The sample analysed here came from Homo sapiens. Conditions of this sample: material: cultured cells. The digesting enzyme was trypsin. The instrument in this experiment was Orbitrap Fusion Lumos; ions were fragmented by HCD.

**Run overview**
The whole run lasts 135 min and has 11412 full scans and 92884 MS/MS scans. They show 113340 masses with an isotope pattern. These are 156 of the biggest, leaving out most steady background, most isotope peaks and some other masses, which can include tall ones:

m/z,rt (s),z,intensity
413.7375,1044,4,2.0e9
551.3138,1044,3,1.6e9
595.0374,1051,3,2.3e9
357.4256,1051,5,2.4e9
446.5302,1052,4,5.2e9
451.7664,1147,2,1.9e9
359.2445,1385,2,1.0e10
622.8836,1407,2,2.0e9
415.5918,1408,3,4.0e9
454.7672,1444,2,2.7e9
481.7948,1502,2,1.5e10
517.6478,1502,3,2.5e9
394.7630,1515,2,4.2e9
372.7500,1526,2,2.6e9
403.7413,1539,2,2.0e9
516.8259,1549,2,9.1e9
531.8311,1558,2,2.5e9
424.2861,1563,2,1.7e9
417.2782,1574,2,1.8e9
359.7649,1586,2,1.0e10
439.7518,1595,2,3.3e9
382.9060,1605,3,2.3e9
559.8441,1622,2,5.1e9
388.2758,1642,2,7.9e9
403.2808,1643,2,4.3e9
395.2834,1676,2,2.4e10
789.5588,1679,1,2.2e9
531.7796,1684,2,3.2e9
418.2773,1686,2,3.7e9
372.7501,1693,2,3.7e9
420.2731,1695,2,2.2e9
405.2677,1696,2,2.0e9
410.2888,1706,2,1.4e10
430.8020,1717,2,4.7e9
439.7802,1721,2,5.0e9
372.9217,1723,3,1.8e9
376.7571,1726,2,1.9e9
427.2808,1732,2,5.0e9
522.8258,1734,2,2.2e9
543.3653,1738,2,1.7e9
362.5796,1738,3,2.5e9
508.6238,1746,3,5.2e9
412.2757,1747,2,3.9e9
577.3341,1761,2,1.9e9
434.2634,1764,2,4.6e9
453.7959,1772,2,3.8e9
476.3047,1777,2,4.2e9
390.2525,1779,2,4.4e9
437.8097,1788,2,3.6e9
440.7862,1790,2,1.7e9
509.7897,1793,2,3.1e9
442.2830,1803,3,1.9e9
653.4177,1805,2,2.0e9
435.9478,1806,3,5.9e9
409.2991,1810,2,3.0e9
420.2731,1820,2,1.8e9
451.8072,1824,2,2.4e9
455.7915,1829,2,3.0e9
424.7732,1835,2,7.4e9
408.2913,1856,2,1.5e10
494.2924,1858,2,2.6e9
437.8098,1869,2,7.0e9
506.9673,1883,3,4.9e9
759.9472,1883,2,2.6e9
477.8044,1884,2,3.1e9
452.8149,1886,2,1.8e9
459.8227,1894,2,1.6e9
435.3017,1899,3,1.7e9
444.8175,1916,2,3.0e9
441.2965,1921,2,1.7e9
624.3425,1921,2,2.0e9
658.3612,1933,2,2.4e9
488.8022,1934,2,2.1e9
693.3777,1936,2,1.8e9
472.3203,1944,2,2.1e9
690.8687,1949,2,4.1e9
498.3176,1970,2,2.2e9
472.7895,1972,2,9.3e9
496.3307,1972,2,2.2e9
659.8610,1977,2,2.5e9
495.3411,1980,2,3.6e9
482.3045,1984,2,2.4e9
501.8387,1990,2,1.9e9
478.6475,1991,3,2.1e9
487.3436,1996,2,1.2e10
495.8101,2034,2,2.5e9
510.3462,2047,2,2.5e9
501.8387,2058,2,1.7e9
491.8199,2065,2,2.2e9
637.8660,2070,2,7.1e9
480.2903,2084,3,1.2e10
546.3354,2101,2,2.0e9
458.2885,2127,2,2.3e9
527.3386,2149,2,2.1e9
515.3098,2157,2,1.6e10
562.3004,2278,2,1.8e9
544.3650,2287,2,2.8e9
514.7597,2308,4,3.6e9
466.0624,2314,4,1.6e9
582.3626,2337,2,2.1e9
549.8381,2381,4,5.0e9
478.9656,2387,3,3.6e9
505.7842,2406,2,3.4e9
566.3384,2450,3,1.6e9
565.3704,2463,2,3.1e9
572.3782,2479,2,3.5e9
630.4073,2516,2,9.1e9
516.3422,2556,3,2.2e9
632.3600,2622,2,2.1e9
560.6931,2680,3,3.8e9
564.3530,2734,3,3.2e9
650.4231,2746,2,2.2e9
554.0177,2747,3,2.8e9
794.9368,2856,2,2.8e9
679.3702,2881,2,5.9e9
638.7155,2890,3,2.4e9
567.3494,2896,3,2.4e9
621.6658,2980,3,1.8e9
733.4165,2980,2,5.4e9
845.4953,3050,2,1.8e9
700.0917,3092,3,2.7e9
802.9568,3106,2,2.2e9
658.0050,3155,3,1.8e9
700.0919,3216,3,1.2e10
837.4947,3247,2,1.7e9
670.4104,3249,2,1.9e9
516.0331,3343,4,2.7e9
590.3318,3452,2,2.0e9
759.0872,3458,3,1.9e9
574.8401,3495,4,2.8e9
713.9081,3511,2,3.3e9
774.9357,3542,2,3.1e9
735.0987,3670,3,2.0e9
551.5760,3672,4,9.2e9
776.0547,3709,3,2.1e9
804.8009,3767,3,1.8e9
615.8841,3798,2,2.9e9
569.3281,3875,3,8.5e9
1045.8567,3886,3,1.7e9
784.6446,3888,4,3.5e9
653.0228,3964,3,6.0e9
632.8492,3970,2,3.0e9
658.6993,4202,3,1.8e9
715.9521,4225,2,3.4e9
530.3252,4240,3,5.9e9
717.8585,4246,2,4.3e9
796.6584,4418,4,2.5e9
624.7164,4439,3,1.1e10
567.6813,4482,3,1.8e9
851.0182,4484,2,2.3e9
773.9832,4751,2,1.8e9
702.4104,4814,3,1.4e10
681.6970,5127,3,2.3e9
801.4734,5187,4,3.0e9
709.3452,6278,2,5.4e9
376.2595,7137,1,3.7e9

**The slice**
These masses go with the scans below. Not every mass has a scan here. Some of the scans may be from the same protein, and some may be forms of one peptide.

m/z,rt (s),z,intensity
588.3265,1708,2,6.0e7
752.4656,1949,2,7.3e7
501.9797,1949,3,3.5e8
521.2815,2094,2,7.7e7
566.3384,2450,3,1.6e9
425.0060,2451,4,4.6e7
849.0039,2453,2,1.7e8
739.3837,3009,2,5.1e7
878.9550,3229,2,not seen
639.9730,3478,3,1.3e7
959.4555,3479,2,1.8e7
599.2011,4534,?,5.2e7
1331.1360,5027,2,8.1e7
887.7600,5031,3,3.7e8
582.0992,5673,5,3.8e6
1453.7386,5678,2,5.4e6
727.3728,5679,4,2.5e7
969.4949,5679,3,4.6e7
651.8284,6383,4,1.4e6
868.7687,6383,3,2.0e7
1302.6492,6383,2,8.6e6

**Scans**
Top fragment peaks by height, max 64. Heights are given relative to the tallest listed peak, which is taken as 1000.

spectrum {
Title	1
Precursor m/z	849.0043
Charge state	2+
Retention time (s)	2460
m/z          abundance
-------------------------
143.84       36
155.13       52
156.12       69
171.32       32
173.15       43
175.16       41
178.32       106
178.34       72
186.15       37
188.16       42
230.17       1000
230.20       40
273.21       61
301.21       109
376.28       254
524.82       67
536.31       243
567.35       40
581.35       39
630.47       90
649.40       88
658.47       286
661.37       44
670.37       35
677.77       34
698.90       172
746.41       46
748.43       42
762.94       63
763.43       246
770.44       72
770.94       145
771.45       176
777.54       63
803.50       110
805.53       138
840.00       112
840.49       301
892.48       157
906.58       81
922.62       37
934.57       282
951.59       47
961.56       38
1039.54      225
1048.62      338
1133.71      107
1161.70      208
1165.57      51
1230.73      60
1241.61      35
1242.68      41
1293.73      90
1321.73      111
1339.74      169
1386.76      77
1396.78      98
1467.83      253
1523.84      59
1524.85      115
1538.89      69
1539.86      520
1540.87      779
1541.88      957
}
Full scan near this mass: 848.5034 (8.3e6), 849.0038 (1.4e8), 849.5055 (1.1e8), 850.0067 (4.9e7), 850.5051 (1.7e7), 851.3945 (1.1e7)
Fragment matches: 230.17 is tag ion; 273.21 is a1; 301.21 is b1; 376.28 is y1; 524.82 is b5²⁺; 536.31 is y2; 581.35 is b6²⁺; 630.47 is a2; 649.40 is y3; 658.47 is b2; 661.37 is b7²⁺; 698.90 is y7²⁺; 746.41 is y4-NH3; 763.43 is y4; 777.54 is a3; 805.53 is b3; 840.00 is prec-H2O²⁺; 840.49 is prec-NH3²⁺; 892.48 is y5; 906.58 is a4; 934.57 is b4; 1039.54 is y6; 1048.62 is b5; 1133.71 is a6; 1161.70 is b6; 1293.73 is a7; 1321.73 is b7; 1396.78 is y7
Peptide call: [+229.1629]-AK[+229.1629]FENLC[+57.0215]K[+229.1629] - 0.99
Source protein: Heat shock protein HSP 90-beta (HSP90AB1, P08238) (or a close relative)

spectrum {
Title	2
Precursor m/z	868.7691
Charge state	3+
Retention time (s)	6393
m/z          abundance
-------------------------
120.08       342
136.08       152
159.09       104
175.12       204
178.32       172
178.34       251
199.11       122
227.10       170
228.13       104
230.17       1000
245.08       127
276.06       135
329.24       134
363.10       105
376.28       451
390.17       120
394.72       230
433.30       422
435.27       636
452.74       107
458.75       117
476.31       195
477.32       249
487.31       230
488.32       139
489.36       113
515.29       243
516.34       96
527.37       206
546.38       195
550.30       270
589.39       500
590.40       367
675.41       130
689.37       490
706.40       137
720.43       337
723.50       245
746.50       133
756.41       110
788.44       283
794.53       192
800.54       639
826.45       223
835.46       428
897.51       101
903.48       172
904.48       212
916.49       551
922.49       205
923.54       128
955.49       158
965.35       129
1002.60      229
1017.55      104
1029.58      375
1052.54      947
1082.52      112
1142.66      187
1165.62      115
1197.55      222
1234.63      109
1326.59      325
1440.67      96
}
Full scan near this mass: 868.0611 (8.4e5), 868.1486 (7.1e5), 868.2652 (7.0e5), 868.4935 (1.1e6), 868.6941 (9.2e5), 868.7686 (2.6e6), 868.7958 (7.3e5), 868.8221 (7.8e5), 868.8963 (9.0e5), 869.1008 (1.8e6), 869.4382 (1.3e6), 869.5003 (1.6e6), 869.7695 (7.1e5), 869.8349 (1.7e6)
Fragment matches: 120.08 is imm(F); 136.08 is imm(Y); 175.12 is y1; 230.17 is tag ion; 329.24 is b1; 363.10 is DSC[+57.0215] internal; 390.17 is PEY internal; 435.27 is y3; 476.31 is b2; 550.30 is y4; 589.39 is b3; 720.43 is b4; 826.45 is y6; 835.46 is b5; 904.48 is b6-H2O; 922.49 is b6; 955.49 is y7; 1052.54 is y8; 1082.52 is b7; 1165.62 is y9; 1197.55 is b8; 1326.59 is b9
Peptide call: [+229.1629]-VFIMDSC[+57.0215]DELIPEYLN[+0.9840]FIR - 0.99
Source protein: Heat shock protein HSP 90-beta (HSP90AB1, P08238)

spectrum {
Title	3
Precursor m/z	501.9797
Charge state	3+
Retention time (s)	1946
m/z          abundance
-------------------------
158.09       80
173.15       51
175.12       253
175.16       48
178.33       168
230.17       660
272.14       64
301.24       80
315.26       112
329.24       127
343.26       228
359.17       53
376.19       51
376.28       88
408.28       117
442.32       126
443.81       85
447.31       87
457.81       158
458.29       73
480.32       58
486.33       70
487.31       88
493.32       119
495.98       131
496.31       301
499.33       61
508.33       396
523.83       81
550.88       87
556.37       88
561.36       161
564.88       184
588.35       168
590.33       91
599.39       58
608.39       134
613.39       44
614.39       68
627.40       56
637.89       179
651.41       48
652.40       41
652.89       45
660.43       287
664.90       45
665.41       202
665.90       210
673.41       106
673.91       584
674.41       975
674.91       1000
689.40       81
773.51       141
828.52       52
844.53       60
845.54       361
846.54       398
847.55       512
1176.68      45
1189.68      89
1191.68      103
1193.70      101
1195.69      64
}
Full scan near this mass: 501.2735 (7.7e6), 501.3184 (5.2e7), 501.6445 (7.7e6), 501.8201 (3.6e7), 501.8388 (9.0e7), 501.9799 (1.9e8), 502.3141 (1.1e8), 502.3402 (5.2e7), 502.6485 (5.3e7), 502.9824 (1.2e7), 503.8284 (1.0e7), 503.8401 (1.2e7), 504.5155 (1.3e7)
Fragment matches: 158.09 is y1-NH3; 175.12 is y1; 230.17 is tag ion; 272.14 is y2-NH3; 301.24 is a1; 329.24 is b1; 359.17 is y3-NH3; 376.19 is y3; 408.28 is b3²⁺; 457.81 is b4²⁺; 495.98 is prec-H2O³⁺; 496.31 is prec-NH3³⁺; 499.33 is b5-H2O²⁺; 508.33 is b5²⁺; 523.83 is y7²⁺; 556.37 is b6-NH3²⁺; 564.88 is b6²⁺; 588.35 is y8²⁺; 590.33 is y5; 608.39 is b7²⁺; 689.40 is y6
Peptide call: [+229.1629]-VEK[+229.1629]VTISNR - 0.99
Source protein: Heat shock protein HSP 90-beta (HSP90AB1, P08238) (or a close relative)

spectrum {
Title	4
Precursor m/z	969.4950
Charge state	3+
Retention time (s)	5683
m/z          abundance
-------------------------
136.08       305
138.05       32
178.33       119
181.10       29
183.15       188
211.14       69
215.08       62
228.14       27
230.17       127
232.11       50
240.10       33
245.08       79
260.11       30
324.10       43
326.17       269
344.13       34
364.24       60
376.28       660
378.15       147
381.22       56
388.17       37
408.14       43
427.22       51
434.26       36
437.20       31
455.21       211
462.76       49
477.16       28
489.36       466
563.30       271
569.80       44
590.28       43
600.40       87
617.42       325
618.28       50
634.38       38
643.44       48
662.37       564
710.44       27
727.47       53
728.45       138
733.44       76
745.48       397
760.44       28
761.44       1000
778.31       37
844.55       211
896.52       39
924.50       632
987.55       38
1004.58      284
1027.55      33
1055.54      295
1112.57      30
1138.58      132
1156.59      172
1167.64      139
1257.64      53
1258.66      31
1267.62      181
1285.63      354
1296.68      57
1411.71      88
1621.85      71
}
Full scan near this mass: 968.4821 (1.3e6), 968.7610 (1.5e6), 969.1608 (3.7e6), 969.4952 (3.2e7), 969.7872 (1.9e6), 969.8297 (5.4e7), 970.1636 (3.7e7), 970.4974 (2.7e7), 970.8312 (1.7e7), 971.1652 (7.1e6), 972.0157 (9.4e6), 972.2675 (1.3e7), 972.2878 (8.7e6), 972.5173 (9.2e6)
Fragment matches: 136.08 is imm(Y); 183.15 is PI-CO internal; 211.14 is PI internal; 228.14 is VQ internal; 230.17 is tag ion; 232.11 is C[+57.0215]V-CO internal; 245.08 is DE internal; 260.11 is C[+57.0215]V internal; 324.10 is YC[+57.0215] internal; 326.17 is PID internal; 376.28 is y1; 388.17 is C[+57.0215]VQ internal; 408.14 is DEY internal; 434.26 is b2; 455.21 is EPID internal; 489.36 is y2; 563.30 is b3; 600.40 is y3-NH3; 617.42 is y3; 618.28 is PIDEY internal; 634.38 is a4; 662.37 is b4; 727.47 is y4-H2O; 728.45 is y4-NH3; 733.44 is a5; 745.48 is y4; 761.44 is b5; 778.31 is PIDEYC[+57.0215] internal; 844.55 is y5; 924.50 is b6; 987.55 is y6-NH3; 1004.58 is y6; 1027.55 is a7; 1055.54 is b7; 1138.58 is b8-H2O; 1156.59 is b8; 1167.64 is y7; 1257.64 is a9; 1267.62 is b9-H2O; 1285.63 is b9; 1296.68 is y8; 1411.71 is y9; 1621.85 is y11
Peptide call: [+229.1629]-GFEVVYMTEPIDEYC[+57.0215]VQQLK[+229.1629] - 0.99
Source protein: Heat shock protein HSP 90-beta (HSP90AB1, P08238) (or a close relative)

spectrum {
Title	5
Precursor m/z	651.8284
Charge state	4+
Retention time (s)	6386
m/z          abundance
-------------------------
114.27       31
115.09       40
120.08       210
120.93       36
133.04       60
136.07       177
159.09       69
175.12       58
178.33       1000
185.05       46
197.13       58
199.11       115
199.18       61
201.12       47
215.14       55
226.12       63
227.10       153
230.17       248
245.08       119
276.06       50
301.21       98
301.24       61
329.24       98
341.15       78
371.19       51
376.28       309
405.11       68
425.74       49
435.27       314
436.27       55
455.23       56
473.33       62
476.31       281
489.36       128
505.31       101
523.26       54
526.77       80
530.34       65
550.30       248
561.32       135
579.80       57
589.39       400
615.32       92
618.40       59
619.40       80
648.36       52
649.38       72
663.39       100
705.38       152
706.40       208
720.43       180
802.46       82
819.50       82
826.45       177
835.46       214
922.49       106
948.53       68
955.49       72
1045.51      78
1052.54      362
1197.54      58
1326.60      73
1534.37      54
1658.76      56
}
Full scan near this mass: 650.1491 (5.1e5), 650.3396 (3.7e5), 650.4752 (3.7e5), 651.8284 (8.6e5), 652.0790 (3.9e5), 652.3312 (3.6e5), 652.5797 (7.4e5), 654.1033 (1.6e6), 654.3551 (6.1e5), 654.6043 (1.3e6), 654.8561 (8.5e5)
Same neutral mass as scan 2, at another charge and at about the same time. The peaks in common include that scan's b8, b9, y1, y3, y4, y6, y7 and y8.
Fragment matches: 120.08 is imm(F); 133.04 is imm(C(cam)); 136.07 is imm(Y); 175.12 is y1; 199.11 is PE-CO internal; 227.10 is PE internal; 230.17 is tag ion; 245.08 is DE internal; 276.06 is C[+57.0215]D internal; 301.24 is a1; 329.24 is b1; 405.11 is C[+57.0215]DE internal; 435.27 is y3; 476.31 is b2; 526.77 is y8²⁺; 550.30 is y4; 589.39 is b3; 663.39 is y5; 720.43 is b4; 826.45 is y6; 835.46 is b5; 922.49 is b6; 955.49 is y7; 1052.54 is y8; 1197.54 is b8; 1326.60 is b9
Peptide call: [+229.1629]-VFIMDSC[+57.0215]DELIPEYLN[+0.9840]FIR - 0.99
Source protein: Heat shock protein HSP 90-beta (HSP90AB1, P08238)

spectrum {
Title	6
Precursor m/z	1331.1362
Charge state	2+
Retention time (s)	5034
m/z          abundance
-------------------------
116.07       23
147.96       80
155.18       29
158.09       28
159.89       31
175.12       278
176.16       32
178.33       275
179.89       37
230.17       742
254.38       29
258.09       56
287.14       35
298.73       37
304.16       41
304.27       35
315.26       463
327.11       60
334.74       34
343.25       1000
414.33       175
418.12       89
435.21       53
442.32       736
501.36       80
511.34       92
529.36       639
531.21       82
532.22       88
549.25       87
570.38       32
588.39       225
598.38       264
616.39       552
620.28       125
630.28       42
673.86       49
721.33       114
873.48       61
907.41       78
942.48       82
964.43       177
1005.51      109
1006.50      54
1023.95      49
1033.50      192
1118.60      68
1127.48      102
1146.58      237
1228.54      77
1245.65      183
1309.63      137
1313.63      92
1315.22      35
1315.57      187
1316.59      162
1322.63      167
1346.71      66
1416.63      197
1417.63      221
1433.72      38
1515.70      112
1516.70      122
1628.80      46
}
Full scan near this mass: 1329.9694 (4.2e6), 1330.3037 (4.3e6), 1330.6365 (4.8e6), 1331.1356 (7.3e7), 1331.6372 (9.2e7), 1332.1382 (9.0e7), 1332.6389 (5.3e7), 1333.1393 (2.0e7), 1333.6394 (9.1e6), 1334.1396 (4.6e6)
Fragment matches: 158.09 is y1-NH3; 175.12 is y1; 230.17 is tag ion; 258.09 is PC[+57.0215] internal; 287.14 is y2-NH3; 304.16 is y2; 315.26 is a1; 343.25 is b1; 414.33 is a2; 418.12 is PC[+57.0215]C[+57.0215] internal; 435.21 is y3; 442.32 is b2; 501.36 is a3; 511.34 is b3-H2O; 529.36 is b3; 532.22 is y4-NH3; 549.25 is y4; 588.39 is a4; 598.38 is b4-H2O; 616.39 is b4; 620.28 is y5; 721.33 is y6; 873.48 is b6; 907.41 is y7; 964.43 is y8; 1005.51 is a7; 1033.50 is b7; 1118.60 is a8; 1127.48 is y9; 1146.58 is b8; 1228.54 is y10; 1245.65 is b9; 1315.57 is y11; 1322.63 is prec-NH3²⁺; 1346.71 is b10; 1416.63 is y12; 1417.63 is y12+i; 1433.72 is b11; 1515.70 is y13; 1516.70 is y13+i
Peptide call: [+229.1629]-LVSSPC[+57.0215]C[+57.0215]IVTSTYGWTANMER - 0.99
Source protein: Heat shock protein HSP 90-beta (HSP90AB1, P08238)

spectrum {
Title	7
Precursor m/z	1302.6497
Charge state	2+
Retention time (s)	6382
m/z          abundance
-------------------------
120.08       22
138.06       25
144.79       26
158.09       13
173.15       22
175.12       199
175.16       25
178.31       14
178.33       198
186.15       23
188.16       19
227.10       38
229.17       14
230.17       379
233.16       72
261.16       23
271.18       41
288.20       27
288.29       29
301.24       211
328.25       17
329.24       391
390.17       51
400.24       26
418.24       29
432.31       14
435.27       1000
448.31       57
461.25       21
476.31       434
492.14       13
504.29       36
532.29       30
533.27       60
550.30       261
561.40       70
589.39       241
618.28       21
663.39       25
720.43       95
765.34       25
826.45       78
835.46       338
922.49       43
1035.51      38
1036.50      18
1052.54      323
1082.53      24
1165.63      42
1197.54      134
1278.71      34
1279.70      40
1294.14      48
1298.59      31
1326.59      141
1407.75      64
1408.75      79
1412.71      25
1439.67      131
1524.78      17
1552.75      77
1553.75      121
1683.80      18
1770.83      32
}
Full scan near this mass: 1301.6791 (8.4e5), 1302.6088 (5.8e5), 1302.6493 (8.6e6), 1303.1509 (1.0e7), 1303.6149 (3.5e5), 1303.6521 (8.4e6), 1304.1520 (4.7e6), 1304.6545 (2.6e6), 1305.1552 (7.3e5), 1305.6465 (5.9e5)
Same neutral mass as scan 5, in a different charge state and at about the same time. Recurring here: that scan's b6, b8, b9, y1, y3, y4, y6 and y8.
Fragment matches: 120.08 is imm(F); 158.09 is y1-NH3; 175.12 is y1; 227.10 is PE internal; 230.17 is tag ion; 233.16 is FI-CO internal; 261.16 is FI internal; 271.18 is y2-NH3; 288.20 is y2; 301.24 is a1; 329.24 is b1; 390.17 is PEY internal; 418.24 is y3-NH3; 435.27 is y3; 448.31 is a2; 476.31 is b2; 492.14 is SC[+57.0215]DE internal; 532.29 is y4-H2O; 533.27 is y4-NH3; 550.30 is y4; 561.40 is a3; 589.39 is b3; 618.28 is PEYLN[+0.9840] internal; 720.43 is b4; 765.34 is PEYLN[+0.9840]F internal; 826.45 is y6; 835.46 is b5; 922.49 is b6; 1035.51 is y8-NH3; 1052.54 is y8; 1082.53 is b7; 1165.63 is y9; 1197.54 is b8; 1278.71 is y10; 1279.70 is y10+i; 1294.14 is prec-NH3²⁺; 1298.59 is a9; 1326.59 is b9; 1407.75 is y11; 1408.75 is y11+i; 1439.67 is b10; 1552.75 is b11; 1553.75 is b11+i
Peptide call: [+229.1629]-VFIMDSC[+57.0215]DELIPEYLN[+0.9840]FIR - 0.99
Source protein: Heat shock protein HSP 90-beta (HSP90AB1, P08238)

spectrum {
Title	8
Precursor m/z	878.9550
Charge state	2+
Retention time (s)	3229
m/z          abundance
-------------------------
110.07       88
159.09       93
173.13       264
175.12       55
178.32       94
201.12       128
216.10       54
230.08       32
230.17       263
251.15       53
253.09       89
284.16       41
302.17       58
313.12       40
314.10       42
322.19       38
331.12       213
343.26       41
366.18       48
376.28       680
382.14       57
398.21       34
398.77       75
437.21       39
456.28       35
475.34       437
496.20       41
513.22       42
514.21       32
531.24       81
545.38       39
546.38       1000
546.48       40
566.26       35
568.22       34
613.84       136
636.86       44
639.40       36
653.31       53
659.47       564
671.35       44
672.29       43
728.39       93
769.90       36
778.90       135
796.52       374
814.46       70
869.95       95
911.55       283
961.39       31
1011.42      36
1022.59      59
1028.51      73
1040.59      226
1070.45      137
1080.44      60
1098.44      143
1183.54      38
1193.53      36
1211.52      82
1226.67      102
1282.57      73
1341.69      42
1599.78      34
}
Fragment matches: 110.07 is imm(H); 159.09 is imm(W); 173.13 is a2; 201.12 is b2; 216.10 is TN internal; 230.08 is ND internal; 230.17 is tag ion; 251.15 is HL internal; 253.09 is DH internal; 284.16 is b3-H2O; 302.17 is b3; 313.12 is TND-H2O internal; 322.19 is HLA internal; 331.12 is TND internal; 366.18 is DHL internal; 376.28 is y1; 382.14 is EDH internal; 398.21 is b4-H2O; 437.21 is DHLA internal; 456.28 is y6²⁺; 475.34 is y2; 514.21 is b5-NH3; 531.24 is b5; 546.38 is y3; 568.22 is WEDH internal; 613.84 is y8²⁺; 659.47 is y4; 671.35 is y9²⁺; 769.90 is y11-H2O²⁺; 778.90 is y11²⁺; 796.52 is y5; 869.95 is prec-H2O²⁺; 911.55 is y6; 961.39 is b8; 1022.59 is y7-H2O; 1040.59 is y7; 1070.45 is a9; 1080.44 is b9-H2O; 1098.44 is b9; 1183.54 is a10; 1193.53 is b10-H2O; 1211.52 is b10; 1226.67 is y8; 1282.57 is b11; 1341.69 is y9
Peptide call: SLTNDWEDHLAVK[+229.1629] - 0.99
Source protein: Heat shock protein HSP 90-beta (HSP90AB1, P08238) (or a close relative)

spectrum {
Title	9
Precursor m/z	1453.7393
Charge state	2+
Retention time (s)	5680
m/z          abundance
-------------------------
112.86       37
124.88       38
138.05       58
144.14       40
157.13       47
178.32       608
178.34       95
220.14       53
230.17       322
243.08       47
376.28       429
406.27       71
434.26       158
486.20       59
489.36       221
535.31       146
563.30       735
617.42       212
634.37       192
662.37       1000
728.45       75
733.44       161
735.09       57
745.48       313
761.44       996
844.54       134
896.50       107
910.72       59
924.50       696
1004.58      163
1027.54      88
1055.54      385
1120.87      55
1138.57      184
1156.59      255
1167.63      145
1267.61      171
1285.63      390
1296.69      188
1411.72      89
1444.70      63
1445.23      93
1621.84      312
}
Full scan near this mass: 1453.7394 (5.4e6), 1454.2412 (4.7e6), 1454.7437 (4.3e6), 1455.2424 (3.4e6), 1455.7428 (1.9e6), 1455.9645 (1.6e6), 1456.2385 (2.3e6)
The same neutral mass as scan 4, at another charge and at about the same time. Shared peaks include scan 4's y3, y4, y5, y6, y7, y8, y9 and y11.
Fragment matches: 230.17 is tag ion; 376.28 is y1; 406.27 is a2; 434.26 is b2; 489.36 is y2; 535.31 is a3; 563.30 is b3; 617.42 is y3; 634.37 is a4; 662.37 is b4; 728.45 is y4-NH3; 733.44 is a5; 745.48 is y4; 761.44 is b5; 844.54 is y5; 924.50 is b6; 1004.58 is y6; 1055.54 is b7; 1138.57 is b8-H2O; 1156.59 is b8; 1167.63 is y7; 1267.61 is b9-H2O; 1285.63 is b9; 1296.69 is y8; 1411.72 is y9; 1445.23 is prec-NH3²⁺; 1621.84 is y11
Peptide call: [+229.1629]-GFEVVYMTEPIDEYC[+57.0215]VQQLK[+229.1629] - 0.99
Source protein: Heat shock protein HSP 90-beta (HSP90AB1, P08238) (or a close relative)

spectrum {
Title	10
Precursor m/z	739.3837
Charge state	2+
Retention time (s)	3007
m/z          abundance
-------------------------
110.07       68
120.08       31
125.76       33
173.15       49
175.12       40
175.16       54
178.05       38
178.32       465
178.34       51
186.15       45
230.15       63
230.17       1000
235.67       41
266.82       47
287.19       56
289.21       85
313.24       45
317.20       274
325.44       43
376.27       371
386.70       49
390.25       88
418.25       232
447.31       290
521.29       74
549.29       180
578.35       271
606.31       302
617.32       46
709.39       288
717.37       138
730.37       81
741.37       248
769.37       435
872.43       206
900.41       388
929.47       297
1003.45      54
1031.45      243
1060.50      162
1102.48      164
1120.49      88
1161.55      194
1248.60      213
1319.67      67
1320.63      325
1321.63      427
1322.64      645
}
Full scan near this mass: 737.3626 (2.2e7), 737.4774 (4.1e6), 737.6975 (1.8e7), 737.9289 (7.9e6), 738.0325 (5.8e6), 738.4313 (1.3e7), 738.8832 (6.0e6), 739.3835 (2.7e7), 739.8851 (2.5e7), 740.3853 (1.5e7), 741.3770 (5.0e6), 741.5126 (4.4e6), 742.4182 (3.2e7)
Fragment matches: 230.17 is tag ion; 289.21 is a1; 317.20 is b1; 376.27 is y1; 390.25 is a2; 418.25 is b2; 447.31 is y2; 521.29 is a3; 549.29 is b3; 578.35 is y3; 606.31 is b4; 709.39 is y4; 730.37 is prec-H2O²⁺; 741.37 is a5; 769.37 is b5; 900.41 is b6; 929.47 is y6; 1003.45 is a7; 1031.45 is b7; 1060.50 is y7; 1102.48 is b8; 1161.55 is y8
Peptide call: [+229.1629]-STMGYMMAK[+229.1629] - 0.99
Source protein: Heat shock protein HSP 90-beta (HSP90AB1, P08238) (or a close relative)

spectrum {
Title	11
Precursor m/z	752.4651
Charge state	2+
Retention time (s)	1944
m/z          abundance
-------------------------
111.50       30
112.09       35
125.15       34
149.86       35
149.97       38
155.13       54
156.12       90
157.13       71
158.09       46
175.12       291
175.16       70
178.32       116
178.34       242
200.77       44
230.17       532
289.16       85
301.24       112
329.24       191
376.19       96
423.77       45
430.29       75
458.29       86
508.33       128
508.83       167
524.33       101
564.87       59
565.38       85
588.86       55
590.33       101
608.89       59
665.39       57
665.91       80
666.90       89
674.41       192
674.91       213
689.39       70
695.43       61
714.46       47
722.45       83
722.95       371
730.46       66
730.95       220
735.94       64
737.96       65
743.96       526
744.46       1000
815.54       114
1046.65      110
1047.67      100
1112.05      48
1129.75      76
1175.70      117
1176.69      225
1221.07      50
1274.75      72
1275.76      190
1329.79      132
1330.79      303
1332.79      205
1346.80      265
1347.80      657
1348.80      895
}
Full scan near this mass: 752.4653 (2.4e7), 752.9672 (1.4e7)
Same neutral mass as scan 3, in a different charge state and at about the same time. Recurring here: that scan's b1, b5²⁺, b6²⁺, y1, y3, y5 and y6.
Fragment matches: 112.09 is imm(R-NH3); 158.09 is y1-NH3; 175.12 is y1; 230.17 is tag ion; 289.16 is y2; 301.24 is a1; 329.24 is b1; 376.19 is y3; 430.29 is a2; 458.29 is b2; 508.33 is b5²⁺; 564.87 is b6²⁺; 590.33 is y5; 689.39 is y6; 743.96 is prec-NH3²⁺; 815.54 is b3; 1046.65 is y7; 1175.70 is y8
Peptide call: [+229.1629]-VEK[+229.1629]VTISNR - 0.99
Source protein: Heat shock protein HSP 90-beta (HSP90AB1, P08238) (or a close relative)

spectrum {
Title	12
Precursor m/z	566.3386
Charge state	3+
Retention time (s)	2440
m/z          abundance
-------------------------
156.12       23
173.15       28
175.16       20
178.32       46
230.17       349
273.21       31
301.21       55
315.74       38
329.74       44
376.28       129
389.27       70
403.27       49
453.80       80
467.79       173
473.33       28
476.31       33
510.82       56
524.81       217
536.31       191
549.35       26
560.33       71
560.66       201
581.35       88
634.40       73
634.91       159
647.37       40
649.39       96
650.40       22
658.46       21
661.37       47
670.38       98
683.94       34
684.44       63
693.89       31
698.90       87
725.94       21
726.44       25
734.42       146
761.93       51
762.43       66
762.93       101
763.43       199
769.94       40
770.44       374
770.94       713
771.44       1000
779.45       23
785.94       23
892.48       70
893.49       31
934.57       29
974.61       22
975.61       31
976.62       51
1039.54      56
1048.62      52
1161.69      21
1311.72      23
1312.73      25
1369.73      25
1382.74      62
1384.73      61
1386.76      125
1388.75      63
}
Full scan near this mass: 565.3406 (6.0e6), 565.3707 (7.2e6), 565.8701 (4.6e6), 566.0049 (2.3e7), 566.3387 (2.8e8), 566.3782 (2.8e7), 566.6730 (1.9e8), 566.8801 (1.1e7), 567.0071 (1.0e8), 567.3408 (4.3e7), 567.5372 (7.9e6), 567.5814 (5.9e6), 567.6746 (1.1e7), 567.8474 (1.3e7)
The same neutral mass as scan 1, at another charge and at about the same time. Shared peaks include that scan's b7²⁺, y1, y2, y3, y4, y5, y6 and y7²⁺.
Fragment matches: 230.17 is tag ion; 273.21 is a1; 301.21 is b1; 329.74 is b2²⁺; 376.28 is y1; 403.27 is b3²⁺; 467.79 is b4²⁺; 524.81 is b5²⁺; 536.31 is y2; 560.33 is prec-H2O³⁺; 560.66 is prec-NH3³⁺; 581.35 is b6²⁺; 649.39 is y3; 658.46 is b2; 661.37 is b7²⁺; 698.90 is y7²⁺; 763.43 is y4; 892.48 is y5; 934.57 is b4; 1039.54 is y6; 1048.62 is b5
Peptide call: [+229.1629]-AK[+229.1629]FENLC[+57.0215]K[+229.1629] - 0.99
Source protein: Heat shock protein HSP 90-beta (HSP90AB1, P08238) (or a close relative)

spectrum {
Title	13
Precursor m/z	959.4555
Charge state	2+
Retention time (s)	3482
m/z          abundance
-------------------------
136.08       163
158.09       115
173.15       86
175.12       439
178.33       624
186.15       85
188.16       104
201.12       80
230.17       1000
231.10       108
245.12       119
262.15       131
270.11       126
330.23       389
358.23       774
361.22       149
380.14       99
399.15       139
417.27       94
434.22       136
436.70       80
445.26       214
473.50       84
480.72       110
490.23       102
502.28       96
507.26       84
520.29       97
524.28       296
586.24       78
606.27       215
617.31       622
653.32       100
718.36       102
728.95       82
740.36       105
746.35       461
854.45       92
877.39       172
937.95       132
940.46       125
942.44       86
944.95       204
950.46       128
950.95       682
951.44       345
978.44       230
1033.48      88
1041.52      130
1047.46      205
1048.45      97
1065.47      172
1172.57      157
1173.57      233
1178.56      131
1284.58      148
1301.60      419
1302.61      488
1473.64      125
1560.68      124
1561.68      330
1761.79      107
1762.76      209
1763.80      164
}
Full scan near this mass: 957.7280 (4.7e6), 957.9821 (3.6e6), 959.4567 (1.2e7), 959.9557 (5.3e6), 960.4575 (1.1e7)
Fragment matches: 136.08 is imm(Y); 158.09 is y1-NH3; 175.12 is y1; 201.12 is SL internal; 230.17 is tag ion; 245.12 is y2-NH3; 262.15 is y2; 330.23 is a1; 358.23 is b1; 361.22 is y3; 380.14 is SEY internal; 417.27 is a2; 445.26 is b2; 502.28 is b3; 507.26 is y4-NH3; 524.28 is y4; 617.31 is b4; 653.32 is y5; 718.36 is a5; 740.36 is y6; 746.35 is b5; 877.39 is b6; 940.46 is y8; 950.46 is prec-H2O²⁺; 950.95 is prec-NH3²⁺; 978.44 is b7; 1041.52 is y9; 1047.46 is b8-H2O; 1048.45 is b8-NH3; 1065.47 is b8; 1172.57 is y10; 1178.56 is b9; 1284.58 is y11-NH3; 1301.60 is y11; 1302.61 is y11+i; 1473.64 is y13; 1560.68 is y14
Peptide call: [+229.1629]-QSGDEMTSLSEYVSR - 0.99
Source protein: Heat shock protein HSP 90-beta (HSP90AB1, P08238)

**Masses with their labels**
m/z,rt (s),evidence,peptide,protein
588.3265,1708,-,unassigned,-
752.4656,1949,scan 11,[+229.1629]-VEK[+229.1629]VTISNR,HSP90AB1 (or a close relative)
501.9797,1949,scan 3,[+229.1629]-VEK[+229.1629]VTISNR,HSP90AB1 (or a close relative)
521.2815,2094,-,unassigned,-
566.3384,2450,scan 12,[+229.1629]-AK[+229.1629]FENLC[+57.0215]K[+229.1629],HSP90AB1 (or a close relative)
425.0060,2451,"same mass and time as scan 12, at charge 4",[+229.1629]-AK[+229.1629]FENLC[+57.0215]K[+229.1629],HSP90AB1 (or a close relative)
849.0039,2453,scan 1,[+229.1629]-AK[+229.1629]FENLC[+57.0215]K[+229.1629],HSP90AB1 (or a close relative)
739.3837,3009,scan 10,[+229.1629]-STMGYMMAK[+229.1629],HSP90AB1 (or a close relative)
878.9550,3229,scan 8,SLTNDWEDHLAVK[+229.1629],HSP90AB1 (or a close relative)
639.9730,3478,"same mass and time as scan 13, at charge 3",[+229.1629]-QSGDEMTSLSEYVSR,HSP90AB1
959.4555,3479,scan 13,[+229.1629]-QSGDEMTSLSEYVSR,HSP90AB1
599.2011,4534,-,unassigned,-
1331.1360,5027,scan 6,[+229.1629]-LVSSPC[+57.0215]C[+57.0215]IVTSTYGWTANMER,HSP90AB1
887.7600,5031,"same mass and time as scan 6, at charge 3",[+229.1629]-LVSSPC[+57.0215]C[+57.0215]IVTSTYGWTANMER,HSP90AB1
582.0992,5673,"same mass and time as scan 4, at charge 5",[+229.1629]-GFEVVYMTEPIDEYC[+57.0215]VQQLK[+229.1629],HSP90AB1 (or a close relative)
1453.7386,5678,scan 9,[+229.1629]-GFEVVYMTEPIDEYC[+57.0215]VQQLK[+229.1629],HSP90AB1 (or a close relative)
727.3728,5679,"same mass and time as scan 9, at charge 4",[+229.1629]-GFEVVYMTEPIDEYC[+57.0215]VQQLK[+229.1629],HSP90AB1 (or a close relative)
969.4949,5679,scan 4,[+229.1629]-GFEVVYMTEPIDEYC[+57.0215]VQQLK[+229.1629],HSP90AB1 (or a close relative)
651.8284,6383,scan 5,[+229.1629]-VFIMDSC[+57.0215]DELIPEYLN[+0.9840]FIR,HSP90AB1
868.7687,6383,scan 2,[+229.1629]-VFIMDSC[+57.0215]DELIPEYLN[+0.9840]FIR,HSP90AB1
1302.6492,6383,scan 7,[+229.1629]-VFIMDSC[+57.0215]DELIPEYLN[+0.9840]FIR,HSP90AB1

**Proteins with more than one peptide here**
- Scans 1, 2, 3, 4, 5, 6, 7, 8, 9, 10, 11, 12 and 13: 8 peptides of Heat shock protein HSP 90-beta (HSP90AB1, P08238). These scans cover residues 307-319, 360-378, 461-475, 507-526, 558-565, 575-604 and 615-623 of its 724 residues. 5 of the peptides could also come from a close relative.